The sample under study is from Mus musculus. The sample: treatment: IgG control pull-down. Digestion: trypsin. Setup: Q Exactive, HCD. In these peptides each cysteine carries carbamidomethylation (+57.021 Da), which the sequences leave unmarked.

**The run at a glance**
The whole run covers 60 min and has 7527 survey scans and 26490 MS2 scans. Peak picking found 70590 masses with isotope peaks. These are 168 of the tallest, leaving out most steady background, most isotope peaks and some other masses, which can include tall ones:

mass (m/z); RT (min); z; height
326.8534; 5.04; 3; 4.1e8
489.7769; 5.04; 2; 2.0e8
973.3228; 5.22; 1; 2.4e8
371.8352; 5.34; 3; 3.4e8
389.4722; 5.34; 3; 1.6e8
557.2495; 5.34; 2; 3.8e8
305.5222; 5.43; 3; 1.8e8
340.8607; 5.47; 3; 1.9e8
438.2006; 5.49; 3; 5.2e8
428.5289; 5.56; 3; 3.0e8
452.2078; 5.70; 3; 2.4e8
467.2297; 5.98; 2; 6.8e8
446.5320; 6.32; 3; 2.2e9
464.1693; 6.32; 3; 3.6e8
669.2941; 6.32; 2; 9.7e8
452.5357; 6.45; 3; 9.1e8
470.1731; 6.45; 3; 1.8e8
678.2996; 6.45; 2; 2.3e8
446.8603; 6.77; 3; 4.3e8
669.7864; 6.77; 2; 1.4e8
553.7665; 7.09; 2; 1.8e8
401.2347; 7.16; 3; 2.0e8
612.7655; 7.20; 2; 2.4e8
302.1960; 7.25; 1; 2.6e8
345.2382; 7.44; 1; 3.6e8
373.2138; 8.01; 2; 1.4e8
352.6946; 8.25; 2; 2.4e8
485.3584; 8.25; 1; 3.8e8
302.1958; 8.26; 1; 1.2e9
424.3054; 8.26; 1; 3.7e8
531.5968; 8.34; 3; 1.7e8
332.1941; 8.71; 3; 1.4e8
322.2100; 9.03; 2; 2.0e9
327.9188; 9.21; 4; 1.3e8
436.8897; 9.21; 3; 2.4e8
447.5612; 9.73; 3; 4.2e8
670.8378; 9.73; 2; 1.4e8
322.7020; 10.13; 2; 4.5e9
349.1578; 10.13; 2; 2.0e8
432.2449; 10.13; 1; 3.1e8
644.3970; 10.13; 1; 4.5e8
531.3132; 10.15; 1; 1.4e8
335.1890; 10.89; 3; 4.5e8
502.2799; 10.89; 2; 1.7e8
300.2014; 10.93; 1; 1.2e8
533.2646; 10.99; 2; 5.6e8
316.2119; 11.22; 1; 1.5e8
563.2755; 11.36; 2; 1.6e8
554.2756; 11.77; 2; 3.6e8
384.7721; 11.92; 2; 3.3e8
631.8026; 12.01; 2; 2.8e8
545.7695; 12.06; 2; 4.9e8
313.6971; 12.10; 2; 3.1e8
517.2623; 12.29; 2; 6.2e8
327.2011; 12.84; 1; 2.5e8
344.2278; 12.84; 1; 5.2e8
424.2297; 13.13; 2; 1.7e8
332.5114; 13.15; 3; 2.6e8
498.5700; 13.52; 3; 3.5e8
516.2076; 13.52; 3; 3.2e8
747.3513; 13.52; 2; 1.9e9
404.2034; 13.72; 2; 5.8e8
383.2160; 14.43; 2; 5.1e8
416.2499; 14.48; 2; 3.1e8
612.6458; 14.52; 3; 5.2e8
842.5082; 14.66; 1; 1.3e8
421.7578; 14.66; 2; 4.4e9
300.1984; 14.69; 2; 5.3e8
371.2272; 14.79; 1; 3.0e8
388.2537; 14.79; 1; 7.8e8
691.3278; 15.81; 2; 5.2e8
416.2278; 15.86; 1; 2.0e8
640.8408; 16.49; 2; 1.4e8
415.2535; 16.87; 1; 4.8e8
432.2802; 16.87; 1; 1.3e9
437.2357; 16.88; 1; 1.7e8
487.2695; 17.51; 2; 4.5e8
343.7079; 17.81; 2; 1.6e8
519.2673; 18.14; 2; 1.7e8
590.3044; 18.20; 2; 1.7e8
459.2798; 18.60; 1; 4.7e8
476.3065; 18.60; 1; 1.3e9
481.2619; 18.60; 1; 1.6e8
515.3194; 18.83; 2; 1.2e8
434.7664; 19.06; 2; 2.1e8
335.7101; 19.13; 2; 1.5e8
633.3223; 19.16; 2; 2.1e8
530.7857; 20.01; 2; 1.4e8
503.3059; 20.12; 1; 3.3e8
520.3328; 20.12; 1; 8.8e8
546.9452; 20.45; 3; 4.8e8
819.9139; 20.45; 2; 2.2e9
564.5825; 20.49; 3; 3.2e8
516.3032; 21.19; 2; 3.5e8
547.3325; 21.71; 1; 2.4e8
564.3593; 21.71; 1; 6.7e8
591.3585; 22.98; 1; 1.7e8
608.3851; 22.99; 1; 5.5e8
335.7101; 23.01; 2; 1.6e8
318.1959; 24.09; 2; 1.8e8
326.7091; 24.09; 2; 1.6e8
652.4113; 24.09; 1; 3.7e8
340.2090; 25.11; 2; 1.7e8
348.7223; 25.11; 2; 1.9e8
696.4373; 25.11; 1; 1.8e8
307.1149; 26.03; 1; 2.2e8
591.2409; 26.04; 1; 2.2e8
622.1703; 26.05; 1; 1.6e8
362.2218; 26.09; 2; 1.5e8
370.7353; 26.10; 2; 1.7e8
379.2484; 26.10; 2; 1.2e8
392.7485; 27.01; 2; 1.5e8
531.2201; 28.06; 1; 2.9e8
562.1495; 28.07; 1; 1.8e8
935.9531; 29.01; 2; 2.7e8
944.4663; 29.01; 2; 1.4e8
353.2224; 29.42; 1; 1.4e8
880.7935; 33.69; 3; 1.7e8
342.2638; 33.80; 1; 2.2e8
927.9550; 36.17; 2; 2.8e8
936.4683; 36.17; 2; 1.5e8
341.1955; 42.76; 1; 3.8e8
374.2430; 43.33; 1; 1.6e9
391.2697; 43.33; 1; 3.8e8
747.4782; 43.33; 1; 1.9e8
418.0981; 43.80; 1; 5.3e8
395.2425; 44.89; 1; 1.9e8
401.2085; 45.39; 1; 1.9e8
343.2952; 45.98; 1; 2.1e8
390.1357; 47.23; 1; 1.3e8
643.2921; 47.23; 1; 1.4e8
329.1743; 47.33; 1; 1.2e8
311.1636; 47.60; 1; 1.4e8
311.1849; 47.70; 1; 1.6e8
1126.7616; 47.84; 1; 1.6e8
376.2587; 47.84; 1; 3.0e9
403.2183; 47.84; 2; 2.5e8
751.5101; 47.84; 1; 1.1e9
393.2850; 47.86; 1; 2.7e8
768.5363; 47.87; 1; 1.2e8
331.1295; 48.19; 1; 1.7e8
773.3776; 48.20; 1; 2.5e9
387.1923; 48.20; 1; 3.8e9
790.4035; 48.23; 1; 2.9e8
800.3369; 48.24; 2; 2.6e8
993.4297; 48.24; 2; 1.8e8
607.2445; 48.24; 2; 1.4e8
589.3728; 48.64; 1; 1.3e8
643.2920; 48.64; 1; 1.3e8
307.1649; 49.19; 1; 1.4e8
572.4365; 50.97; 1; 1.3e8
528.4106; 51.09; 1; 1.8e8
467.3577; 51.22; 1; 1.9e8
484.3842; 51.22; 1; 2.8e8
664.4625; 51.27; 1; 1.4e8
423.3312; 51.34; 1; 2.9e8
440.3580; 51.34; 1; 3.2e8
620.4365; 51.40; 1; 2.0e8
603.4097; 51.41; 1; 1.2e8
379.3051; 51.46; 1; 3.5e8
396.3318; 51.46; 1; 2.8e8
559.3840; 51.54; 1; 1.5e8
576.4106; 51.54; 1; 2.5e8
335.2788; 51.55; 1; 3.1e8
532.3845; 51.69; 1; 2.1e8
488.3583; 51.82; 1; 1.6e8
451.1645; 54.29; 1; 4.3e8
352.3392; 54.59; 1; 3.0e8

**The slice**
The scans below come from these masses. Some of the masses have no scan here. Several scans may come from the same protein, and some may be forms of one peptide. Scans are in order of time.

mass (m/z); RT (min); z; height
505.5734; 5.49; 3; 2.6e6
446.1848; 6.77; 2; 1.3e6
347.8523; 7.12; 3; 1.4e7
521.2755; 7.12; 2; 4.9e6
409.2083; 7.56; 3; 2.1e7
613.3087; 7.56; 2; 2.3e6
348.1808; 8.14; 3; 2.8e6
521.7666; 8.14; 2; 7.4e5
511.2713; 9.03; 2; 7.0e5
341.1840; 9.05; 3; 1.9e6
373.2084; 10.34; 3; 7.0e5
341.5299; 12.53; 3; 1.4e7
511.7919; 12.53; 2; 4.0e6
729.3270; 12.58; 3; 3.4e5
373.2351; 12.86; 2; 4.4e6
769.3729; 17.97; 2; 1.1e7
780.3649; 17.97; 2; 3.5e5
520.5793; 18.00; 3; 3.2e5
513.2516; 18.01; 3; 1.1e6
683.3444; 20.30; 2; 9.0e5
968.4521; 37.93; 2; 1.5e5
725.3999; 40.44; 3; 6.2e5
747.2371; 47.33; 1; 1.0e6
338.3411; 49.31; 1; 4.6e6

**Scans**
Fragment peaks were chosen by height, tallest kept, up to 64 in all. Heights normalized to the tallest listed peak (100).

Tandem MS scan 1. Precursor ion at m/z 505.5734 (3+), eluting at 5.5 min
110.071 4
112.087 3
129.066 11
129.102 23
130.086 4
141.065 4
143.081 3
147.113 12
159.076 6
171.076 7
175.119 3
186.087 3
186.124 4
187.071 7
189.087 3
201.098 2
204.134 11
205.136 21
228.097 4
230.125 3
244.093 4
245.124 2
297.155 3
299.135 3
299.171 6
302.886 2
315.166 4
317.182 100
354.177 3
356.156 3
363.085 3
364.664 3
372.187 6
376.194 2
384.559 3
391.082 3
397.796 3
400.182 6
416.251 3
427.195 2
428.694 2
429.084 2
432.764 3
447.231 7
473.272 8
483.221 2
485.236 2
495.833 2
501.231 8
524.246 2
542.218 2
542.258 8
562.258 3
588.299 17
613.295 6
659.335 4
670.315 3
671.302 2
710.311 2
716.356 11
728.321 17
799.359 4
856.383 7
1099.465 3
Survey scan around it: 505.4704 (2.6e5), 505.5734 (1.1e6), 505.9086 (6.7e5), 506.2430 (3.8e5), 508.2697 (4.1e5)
Top candidate: GEKGEP[+15.9949]GGAGADGVP[+15.9949]GK - 0.75; other - 0.25
Ions assigned: y3 at 317.182 | y1-18 at 129.102 | b8 at 728.321 | y6 at 588.299 | y1 at 147.113 | int. GA at 129.066 | y8 at 716.356 | y2 at 204.134 | b5 at 501.231 | y5 at 473.272 | int. P[+15.9949]G at 171.076 | b2 at 187.071 | b10 at 856.383 | b4 at 372.187 | y3-18 at 299.171 | b9(2+) at 400.182 | a2 at 159.076 | y2-18 at 186.124 | y7 at 659.335 | y1-17 at 130.086 | int. GAD at 244.093 | int. P[+15.9949]GG at 228.097 | b9 at 799.359 | b3 at 315.166 | int. P[+15.9949]G-28 at 143.081 | b3-18 at 297.155 | b13 at 1099.465 | b4-18 at 354.177 | int. GGA at 186.087 | int. P[+15.9949]GGA at 299.135 | b8(2+) at 364.664 | int. P[+15.9949]GGAG at 356.156 | y4 at 416.251 | b5-18 at 483.221 | b10(2+) at 428.694 | b8-18 at 710.311 | b7 at 671.302 | int. P[+15.9949]GGAGA at 427.195

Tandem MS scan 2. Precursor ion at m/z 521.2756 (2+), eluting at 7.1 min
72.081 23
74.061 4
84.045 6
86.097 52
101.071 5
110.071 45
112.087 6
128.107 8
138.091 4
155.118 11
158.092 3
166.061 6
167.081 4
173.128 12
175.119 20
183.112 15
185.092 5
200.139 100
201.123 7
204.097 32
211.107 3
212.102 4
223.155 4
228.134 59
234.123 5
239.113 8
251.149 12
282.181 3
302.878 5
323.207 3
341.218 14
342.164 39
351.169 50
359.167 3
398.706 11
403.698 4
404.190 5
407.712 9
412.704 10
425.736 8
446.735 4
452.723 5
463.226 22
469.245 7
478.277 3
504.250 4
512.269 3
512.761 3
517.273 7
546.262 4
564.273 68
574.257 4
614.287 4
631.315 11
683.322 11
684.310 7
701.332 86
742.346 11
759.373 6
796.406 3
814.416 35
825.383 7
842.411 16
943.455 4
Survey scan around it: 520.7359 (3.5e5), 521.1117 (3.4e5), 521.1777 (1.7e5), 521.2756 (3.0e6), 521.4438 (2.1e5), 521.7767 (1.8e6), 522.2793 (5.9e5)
Top candidate: NLIHTSNSR - 0.99
Ions assigned: a2 at 200.139 | y6 at 701.332 | y5 at 564.273 | b2 at 228.134 | L/I immonium at 86.097 | y6(2+) at 351.169 | H immonium at 110.071 | y6-18(2+) at 342.164 | y7 at 814.416 | y4 at 463.226 | y1 at 175.119 | b3 at 341.218 | int. IH at 251.149 | y6-18 at 683.322 | y7-18(2+) at 398.706 | y7(2+) at 407.712 | int. HT at 239.113 | y6-17 at 684.310 | R-17 immonium at 112.087 | T immonium at 74.061 | y5-18 at 546.262 | int. IH-28 at 223.155 | y7-18 at 796.406 | b3-18 at 323.207 | b2-17 at 211.107 | y1-17 at 158.092 | p-18(2+) at 512.269 | y3-17 at 359.167 | b4 at 478.277 | p-17(2+) at 512.761

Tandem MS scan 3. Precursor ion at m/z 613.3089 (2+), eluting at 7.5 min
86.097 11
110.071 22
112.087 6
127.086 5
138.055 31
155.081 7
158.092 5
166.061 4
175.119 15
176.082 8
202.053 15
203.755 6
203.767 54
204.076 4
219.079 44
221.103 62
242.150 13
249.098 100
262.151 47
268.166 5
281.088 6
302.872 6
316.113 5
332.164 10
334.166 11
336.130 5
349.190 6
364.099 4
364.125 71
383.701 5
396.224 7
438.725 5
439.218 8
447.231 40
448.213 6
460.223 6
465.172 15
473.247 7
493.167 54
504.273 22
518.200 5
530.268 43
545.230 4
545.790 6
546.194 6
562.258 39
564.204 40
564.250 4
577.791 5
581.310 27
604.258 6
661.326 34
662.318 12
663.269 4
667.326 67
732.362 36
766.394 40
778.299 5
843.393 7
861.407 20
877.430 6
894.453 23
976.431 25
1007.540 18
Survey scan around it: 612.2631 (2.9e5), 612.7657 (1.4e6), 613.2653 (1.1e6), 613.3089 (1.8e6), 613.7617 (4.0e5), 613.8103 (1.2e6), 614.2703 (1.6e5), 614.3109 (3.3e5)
Top candidate: AM[+15.9949]LQVHGGSGPR - 0.99
Ions assigned: y7 at 667.326 | b2 at 219.079 | y6 at 530.268 | y8 at 766.394 | p-64(2+) at 581.310 | y9 at 894.453 | y10(2+) at 504.273 | H immonium at 110.071 | y10 at 1007.540 | y1 at 175.119 | y7(2+) at 334.166 | L/I immonium at 86.097 | b3 at 332.164 | y9-17(2+) at 439.218 | y5 at 473.247 | b4-64 at 396.224 | b2-64 at 155.081 | y9-17 at 877.430 | b4 at 460.223 | R-17 immonium at 112.087 | y11-64(2+) at 545.790 | y1-17 at 158.092 | b3-64 at 268.166 | y9-18(2+) at 438.725 | y11(2+) at 577.791 | y8(2+) at 383.701

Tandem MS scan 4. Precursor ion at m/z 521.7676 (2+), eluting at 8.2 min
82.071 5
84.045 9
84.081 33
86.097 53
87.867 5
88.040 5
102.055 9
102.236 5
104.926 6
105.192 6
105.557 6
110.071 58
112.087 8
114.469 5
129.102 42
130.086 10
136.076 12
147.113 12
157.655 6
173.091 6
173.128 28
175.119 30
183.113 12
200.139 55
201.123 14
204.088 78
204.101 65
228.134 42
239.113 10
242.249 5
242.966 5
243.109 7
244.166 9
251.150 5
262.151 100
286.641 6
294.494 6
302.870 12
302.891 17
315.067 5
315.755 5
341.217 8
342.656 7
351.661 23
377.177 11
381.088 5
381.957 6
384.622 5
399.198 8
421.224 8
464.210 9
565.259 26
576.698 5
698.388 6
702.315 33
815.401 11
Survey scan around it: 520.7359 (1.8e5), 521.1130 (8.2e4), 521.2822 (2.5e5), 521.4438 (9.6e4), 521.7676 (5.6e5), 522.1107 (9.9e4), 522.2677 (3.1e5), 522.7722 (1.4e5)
Compared with scan 2, the neutral mass is about 0.98 Da heavier. Recurring here: that scan's b2, b3 and y1. Shifted by that mass, divided by the ion's charge: that scan's y4 to 464.210, y5 to 565.259, y6 to 702.315, y6(2+) to 351.661, y7 to 815.401.
Top candidate: NLIHTSN[+0.9840]SR - 0.99
Ions assigned: y2 at 262.151 | H immonium at 110.071 | a2 at 200.139 | L/I immonium at 86.097 | b2 at 228.134 | y6 at 702.315 | y1 at 175.119 | y5 at 565.259 | y6(2+) at 351.661 | y7 at 815.401 | y3 at 377.177 | int. HT at 239.113 | y4 at 464.210 | R-17 immonium at 112.087 | b3 at 341.217 | y7-18(2+) at 399.198 | y6-18(2+) at 342.656 | int. IH at 251.150

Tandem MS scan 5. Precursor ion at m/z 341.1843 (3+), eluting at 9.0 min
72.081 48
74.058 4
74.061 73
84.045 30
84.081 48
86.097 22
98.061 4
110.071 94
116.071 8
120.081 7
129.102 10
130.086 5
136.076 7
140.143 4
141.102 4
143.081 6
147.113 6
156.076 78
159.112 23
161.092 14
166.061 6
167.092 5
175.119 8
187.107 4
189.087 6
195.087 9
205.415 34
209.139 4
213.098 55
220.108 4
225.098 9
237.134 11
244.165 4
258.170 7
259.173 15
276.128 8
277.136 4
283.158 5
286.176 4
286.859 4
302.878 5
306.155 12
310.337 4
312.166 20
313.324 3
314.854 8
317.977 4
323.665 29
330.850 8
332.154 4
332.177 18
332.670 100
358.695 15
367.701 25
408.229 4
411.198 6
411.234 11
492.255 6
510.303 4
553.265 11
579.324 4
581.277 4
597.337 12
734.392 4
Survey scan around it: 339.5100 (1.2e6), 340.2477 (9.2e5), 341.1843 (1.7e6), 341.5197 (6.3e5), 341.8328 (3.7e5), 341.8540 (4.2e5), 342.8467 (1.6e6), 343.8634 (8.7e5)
Top candidate: TSVHSVVVGH - 0.99
Ions assigned: H immonium at 110.071 | y1 at 156.076 | a1 at 74.061 | y2 at 213.098 | V immonium at 72.081 | y7(2+) at 367.701 | int. SV-28 at 159.112 | y3 at 312.166 | y7-18(2+) at 358.695 | a2 at 161.092 | y6 at 597.337 | y4 at 411.234 | int. VH at 237.134 | int. HS at 225.098 | y2-18 at 195.087 | b2 at 189.087 | int. SVHS at 411.198 | y6-18 at 579.324 | y8-18(2+) at 408.229 | int. VH-28 at 209.139 | int. SV at 187.107 | int. SVV at 286.176 | y7 at 734.392 | y5 at 510.303

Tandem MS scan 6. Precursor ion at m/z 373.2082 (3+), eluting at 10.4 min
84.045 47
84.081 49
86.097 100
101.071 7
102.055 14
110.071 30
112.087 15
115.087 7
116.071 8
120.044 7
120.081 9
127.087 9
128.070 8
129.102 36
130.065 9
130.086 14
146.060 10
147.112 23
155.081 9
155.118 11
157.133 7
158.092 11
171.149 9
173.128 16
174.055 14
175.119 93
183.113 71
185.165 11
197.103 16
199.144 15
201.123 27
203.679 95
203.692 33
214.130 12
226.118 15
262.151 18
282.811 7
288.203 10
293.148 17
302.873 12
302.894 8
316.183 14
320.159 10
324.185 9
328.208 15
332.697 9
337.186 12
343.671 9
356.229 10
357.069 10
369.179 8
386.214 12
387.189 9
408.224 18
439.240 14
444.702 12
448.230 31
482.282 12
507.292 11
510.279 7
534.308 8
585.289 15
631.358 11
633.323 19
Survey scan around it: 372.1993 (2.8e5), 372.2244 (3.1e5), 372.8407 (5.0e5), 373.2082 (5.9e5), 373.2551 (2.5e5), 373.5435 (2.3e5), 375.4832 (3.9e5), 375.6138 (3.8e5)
Top candidate: no confident match

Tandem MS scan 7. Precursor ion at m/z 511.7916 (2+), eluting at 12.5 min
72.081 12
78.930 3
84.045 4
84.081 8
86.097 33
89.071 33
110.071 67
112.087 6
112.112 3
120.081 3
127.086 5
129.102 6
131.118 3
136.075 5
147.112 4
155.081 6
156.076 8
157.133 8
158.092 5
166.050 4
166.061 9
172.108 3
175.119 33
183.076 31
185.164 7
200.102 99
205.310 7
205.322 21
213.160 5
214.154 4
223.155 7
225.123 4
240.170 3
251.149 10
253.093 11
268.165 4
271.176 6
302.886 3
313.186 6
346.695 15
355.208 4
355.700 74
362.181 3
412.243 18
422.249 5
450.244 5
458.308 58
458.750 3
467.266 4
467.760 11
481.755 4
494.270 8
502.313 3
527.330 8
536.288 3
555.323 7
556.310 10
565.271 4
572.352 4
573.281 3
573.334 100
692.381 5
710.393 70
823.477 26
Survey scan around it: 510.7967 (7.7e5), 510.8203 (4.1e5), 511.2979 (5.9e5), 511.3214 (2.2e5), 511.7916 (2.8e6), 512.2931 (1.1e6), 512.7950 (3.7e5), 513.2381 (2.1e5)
Top candidate: AQIHN[+0.9840]GILR - 0.99
Ions assigned: y5 at 573.334 | b2 at 200.102 | y6(2+) at 355.700 | y6 at 710.393 | H immonium at 110.071 | y4 at 458.308 | L/I immonium at 86.097 | y1 at 175.119 | b2-17 at 183.076 | y7 at 823.477 | y7(2+) at 412.243 | y8-17(2+) at 467.760 | int. HN[+0.9840] at 253.093 | y5-17 at 556.310 | int. IH at 251.149 | int. IH-28 at 223.155 | R-17 immonium at 112.087 | y2-17 at 271.176 | b3 at 313.186 | b4 at 450.244 | a4 at 422.249 | y1-17 at 158.092 | b5 at 565.271 | Q-17 immonium at 84.045 | a2 at 172.108

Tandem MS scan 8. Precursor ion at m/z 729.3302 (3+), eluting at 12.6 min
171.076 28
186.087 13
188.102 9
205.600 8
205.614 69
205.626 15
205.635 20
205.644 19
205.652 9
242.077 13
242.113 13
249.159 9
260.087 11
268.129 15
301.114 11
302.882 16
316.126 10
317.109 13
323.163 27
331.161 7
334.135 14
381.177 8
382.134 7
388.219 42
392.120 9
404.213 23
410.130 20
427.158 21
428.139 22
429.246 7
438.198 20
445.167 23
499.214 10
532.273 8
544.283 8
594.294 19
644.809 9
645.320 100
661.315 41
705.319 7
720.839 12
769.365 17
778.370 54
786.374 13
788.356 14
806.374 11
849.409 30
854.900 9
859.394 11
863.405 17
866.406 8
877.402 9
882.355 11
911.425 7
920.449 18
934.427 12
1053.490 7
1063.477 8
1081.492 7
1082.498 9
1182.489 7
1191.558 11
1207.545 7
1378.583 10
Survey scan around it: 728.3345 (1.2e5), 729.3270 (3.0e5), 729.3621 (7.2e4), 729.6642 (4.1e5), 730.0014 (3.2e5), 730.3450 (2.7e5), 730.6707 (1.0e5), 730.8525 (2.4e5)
Top candidate: GSDGQP[+15.9949]GP[+15.9949]P[+15.9949]GPP[+15.9949]GTAGFP[+15.9949]GSP[+15.9949]GAK - 0.20; GSDGQP[+15.9949]GPP[+15.9949]GP[+15.9949]P[+15.9949]GTAGFP[+15.9949]GSP[+15.9949]GAK - 0.20; other - 0.60
Localization is not certain.
Ions assigned under the best match: y7 at 645.320 | y4 at 388.219 | y9 at 849.409 | y7(2+) at 323.163 | b5 at 445.167 | b5-17 at 428.139 | b5-18 at 427.158 | int. P[+15.9949]GPP[+15.9949]G at 438.198 | y10 at 920.449 | int. P[+15.9949]GP at 268.129 | b3-18 at 242.077 | b4 at 317.109 | y17(2+) at 786.374 | int. P[+15.9949]GA at 242.113 | y16-18(2+) at 720.839 | y13 at 1191.558 | y18-17(2+) at 806.374 | int. DGQ at 301.114 | b3 at 260.087 | int. P[+15.9949]GSP[+15.9949]GA at 499.214 | y14(2+) at 644.809 | y6 at 532.273 | int. P[+15.9949]P[+15.9949]GP at 381.177

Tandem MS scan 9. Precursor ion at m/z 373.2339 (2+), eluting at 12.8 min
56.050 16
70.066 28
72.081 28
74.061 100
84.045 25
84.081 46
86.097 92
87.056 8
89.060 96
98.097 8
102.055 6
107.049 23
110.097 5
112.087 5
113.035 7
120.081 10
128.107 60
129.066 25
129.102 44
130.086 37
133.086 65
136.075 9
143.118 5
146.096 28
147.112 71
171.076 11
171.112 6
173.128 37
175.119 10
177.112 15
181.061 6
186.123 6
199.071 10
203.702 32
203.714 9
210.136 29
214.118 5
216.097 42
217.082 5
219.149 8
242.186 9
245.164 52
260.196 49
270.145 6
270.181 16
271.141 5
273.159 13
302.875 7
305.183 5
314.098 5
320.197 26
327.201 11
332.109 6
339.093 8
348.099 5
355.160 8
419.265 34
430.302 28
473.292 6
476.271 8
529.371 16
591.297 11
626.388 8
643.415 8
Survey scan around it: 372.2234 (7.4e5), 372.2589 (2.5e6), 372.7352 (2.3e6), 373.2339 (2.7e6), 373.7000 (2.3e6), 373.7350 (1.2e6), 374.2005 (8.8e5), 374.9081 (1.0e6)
Top candidate: TNVGILK via the M+1 peak - 0.90
Ions assigned: a1 at 74.061 | L/I immonium at 86.097 | y1 at 147.112 | y2 at 260.196 | K-17 immonium at 84.081 | y1-18 at 129.102 | b2 at 216.097 | y1-17 at 130.086 | y4 at 430.302 | V immonium at 72.081 | int. VGI at 270.181 | y5 at 529.371 | b2-17 at 199.071 | y2-18 at 242.186 | y6-17 at 626.388 | b4-17 at 355.160 | y6 at 643.415 | N immonium at 87.056 | int. NVG at 271.141

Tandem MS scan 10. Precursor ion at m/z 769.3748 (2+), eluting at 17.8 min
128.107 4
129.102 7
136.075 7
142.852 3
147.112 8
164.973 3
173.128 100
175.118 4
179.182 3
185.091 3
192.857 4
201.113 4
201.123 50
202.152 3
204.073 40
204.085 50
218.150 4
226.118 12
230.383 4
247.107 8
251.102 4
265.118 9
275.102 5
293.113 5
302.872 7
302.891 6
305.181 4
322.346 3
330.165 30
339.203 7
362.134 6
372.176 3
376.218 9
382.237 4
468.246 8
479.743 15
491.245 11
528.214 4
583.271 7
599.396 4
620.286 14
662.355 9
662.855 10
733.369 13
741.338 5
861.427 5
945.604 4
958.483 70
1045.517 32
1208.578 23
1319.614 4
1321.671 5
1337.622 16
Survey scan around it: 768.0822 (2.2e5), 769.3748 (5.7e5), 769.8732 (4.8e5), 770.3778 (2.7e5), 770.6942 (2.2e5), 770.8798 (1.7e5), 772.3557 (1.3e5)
Top candidate: SIEYSPQLEDASAK - 0.99
Ions assigned: a2 at 173.128 | y9 at 958.483 | b2 at 201.123 | y10 at 1045.517 | b3 at 330.165 | y11 at 1208.578 | y12 at 1337.622 | y9(2+) at 479.743 | y6 at 620.286 | y7 at 733.369 | int. PQ at 226.118 | y5 at 491.245 | y4 at 376.218 | int. EY-28 at 265.118 | int. PQLE at 468.246 | y1 at 147.112 | y1-18 at 129.102 | int. PQLED at 583.271 | int. PQL at 339.203 | Y immonium at 136.075 | int. EY-18 at 275.102 | y8 at 861.427 | int. EY at 293.113 | y2 at 218.150 | y12-18 at 1319.614 | int. YS at 251.102 | y3 at 305.181 | int. SP at 185.091

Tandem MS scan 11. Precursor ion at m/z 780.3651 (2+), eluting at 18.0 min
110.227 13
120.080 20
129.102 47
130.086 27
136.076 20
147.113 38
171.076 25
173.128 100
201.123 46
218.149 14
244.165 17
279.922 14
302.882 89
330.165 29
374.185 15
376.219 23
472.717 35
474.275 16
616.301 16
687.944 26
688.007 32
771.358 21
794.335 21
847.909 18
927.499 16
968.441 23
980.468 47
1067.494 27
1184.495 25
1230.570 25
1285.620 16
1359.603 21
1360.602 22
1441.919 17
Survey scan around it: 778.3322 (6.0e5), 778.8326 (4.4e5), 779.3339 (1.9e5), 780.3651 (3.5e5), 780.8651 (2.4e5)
Compared with scan 10, this peptide measures about 21.98 Da heavier. Recurring here: that scan's b2, b3, y1, y2 and y4. Moved by the same mass: that scan's y9 to 980.468, y10 to 1067.494, y11 to 1230.570, y12 to 1359.603.
Top candidate: SIEYSPQLEDASAK plus a sodium ion in place of a proton (+21.982 Da), site not determined - 0.90
Ions assigned: a2 at 173.128 | y9 at 980.468 | y1-18 at 129.102 | b2 at 201.123 | y1 at 147.113 | b3 at 330.165 | y10 at 1067.494 | y1-17 at 130.086 | y11 at 1230.570 | b10 at 1184.495 | y4 at 376.219 | y12+i at 1360.602 | y12 at 1359.603 | p-18(2+) at 771.358 | Y immonium at 136.076 | y2 at 218.149

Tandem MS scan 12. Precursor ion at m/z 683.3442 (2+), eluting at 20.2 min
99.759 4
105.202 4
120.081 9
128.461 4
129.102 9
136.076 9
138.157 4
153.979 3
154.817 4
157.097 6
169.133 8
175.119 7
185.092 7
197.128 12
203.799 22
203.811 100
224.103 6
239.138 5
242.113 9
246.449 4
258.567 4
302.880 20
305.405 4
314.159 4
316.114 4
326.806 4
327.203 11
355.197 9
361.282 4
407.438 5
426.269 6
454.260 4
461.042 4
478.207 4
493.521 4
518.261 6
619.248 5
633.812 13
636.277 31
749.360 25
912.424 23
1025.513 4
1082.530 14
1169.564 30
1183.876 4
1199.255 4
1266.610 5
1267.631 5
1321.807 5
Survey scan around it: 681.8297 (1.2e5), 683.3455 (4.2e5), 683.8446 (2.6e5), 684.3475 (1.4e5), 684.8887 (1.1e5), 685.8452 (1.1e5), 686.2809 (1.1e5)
Top candidate: VPSGLYLGTCE[+14.0157]R - 0.90
Ions assigned: y5 at 636.277 | y10 at 1169.564 | y6 at 749.360 | y7 at 912.424 | y9 at 1082.530 | y11(2+) at 633.812 | b2 at 197.128 | int. PSGL at 355.197 | int. PSG at 242.113 | Y immonium at 136.076 | a2 at 169.133 | y1 at 175.119 | int. PSGLY at 518.261 | int. PSG-18 at 224.103 | y11 at 1266.610 | y5-17 at 619.248 | y8 at 1025.513 | y3 at 478.207

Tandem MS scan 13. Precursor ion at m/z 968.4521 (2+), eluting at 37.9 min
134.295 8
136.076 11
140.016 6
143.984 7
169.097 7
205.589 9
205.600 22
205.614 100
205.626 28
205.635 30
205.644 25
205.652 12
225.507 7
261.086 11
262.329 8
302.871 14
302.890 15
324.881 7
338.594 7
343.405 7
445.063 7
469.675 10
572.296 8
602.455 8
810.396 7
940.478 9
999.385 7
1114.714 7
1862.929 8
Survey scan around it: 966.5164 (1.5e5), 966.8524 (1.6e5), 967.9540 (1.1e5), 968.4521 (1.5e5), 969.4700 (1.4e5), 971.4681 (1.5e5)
Top candidate: unidentified

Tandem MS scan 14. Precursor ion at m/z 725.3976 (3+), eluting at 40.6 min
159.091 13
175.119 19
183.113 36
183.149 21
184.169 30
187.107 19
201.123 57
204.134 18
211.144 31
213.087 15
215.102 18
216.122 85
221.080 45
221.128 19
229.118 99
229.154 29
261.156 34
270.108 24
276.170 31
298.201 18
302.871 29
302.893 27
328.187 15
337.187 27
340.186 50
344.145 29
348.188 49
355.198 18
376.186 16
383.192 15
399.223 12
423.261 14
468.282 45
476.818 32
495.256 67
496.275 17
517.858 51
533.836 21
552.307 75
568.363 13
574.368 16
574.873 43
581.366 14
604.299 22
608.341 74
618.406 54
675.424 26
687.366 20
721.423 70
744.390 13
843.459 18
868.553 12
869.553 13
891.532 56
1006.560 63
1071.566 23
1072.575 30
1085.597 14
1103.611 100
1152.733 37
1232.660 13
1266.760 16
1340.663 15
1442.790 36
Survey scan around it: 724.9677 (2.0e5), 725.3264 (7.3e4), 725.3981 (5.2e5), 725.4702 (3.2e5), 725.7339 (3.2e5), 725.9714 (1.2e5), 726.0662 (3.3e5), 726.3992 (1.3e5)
Top candidate: LDVEFKPLEPN[+0.9840]GILLFSGGK - 0.99
Ions assigned: y11 at 1103.611 | b2 at 229.118 | y11(2+) at 552.307 | y6 at 608.341 | y7 at 721.423 | y5 at 495.256 | y10 at 1006.560 | a2 at 201.123 | y9 at 891.532 | int. PLE at 340.186 | y4 at 348.188 | int. KPLE at 468.282 | y14 at 1442.790 | y3 at 261.156 | int. FK at 276.170 | int. PL at 211.144 | b9+i at 1072.575 | int. DVE at 344.145 | int. PN[+0.9840]G at 270.108 | b9 at 1071.566 | b5 at 604.299 | int. PL-28 at 183.149 | y2-17 at 187.107 | int. DV at 215.102 | y2 at 204.134 | int. PN[+0.9840]GIL at 496.275 | int. VEF at 376.186 | int. PN[+0.9840] at 213.087 | b3 at 328.187 | b12 at 1340.663 | int. PN[+0.9840]GI at 383.192 | y11-18 at 1085.597 | y12 at 1232.660 | int. N[+0.9840]GIL at 399.223

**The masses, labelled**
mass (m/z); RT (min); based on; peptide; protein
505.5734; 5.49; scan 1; GEKGEP[+15.9949]GGAGADGVP[+15.9949]GK (uncertain); Col3a1, if the peptide is right
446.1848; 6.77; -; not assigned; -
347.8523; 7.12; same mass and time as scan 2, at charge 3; NLIHTSNSR; Hspg2
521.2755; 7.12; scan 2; NLIHTSNSR; Hspg2
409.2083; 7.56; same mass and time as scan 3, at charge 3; AM[+15.9949]LQVHGGSGPR; Hspg2
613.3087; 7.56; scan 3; AM[+15.9949]LQVHGGSGPR; Hspg2
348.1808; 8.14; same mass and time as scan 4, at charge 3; NLIHTSN[+0.9840]SR; Hspg2
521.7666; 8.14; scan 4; NLIHTSN[+0.9840]SR; Hspg2
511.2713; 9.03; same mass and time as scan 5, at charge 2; TSVHSVVVGH; Hspg2
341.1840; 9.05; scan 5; TSVHSVVVGH; Hspg2
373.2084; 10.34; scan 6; not assigned; -
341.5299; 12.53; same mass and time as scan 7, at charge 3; AQIHN[+0.9840]GILR; Hspg2
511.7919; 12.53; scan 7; AQIHN[+0.9840]GILR; Hspg2
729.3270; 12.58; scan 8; GSDGQP[+15.9949]GP[+15.9949]P[+15.9949]GPP[+15.9949]GTAGFP[+15.9949]GSP[+15.9949]GAK (only a guess); Col3a1, if the peptide is right
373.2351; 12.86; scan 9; TNVGILK via the M+1 peak; -
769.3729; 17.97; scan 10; SIEYSPQLEDASAK; Hspg2
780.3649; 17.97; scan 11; SIEYSPQLEDASAK and a sodium ion in place of a proton (+21.982 Da), position not fixed by the fragments; Hspg2
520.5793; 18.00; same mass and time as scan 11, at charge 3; SIEYSPQLEDASAK + a sodium ion in place of a proton (+21.982 Da) (site open); Hspg2
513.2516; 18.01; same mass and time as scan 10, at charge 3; SIEYSPQLEDASAK; Hspg2
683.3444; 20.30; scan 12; VPSGLYLGTCE[+14.0157]R; Hspg2
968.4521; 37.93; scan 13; not assigned; -
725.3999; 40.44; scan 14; LDVEFKPLEPN[+0.9840]GILLFSGGK; Hspg2
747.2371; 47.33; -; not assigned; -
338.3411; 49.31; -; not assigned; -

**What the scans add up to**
- Scans 2, 3, 4, 5, 7, 10, 11, 12 and 14: 7 peptides of Basement membrane-specific heparan sulfate proteoglycan core protein (Hspg2, Q05793). These scans cover residues 93-106, 1147-1158, 1749-1757, 1910-1918, 1945-1956, 2816-2825 and 3270-3289 of its 3707 residues.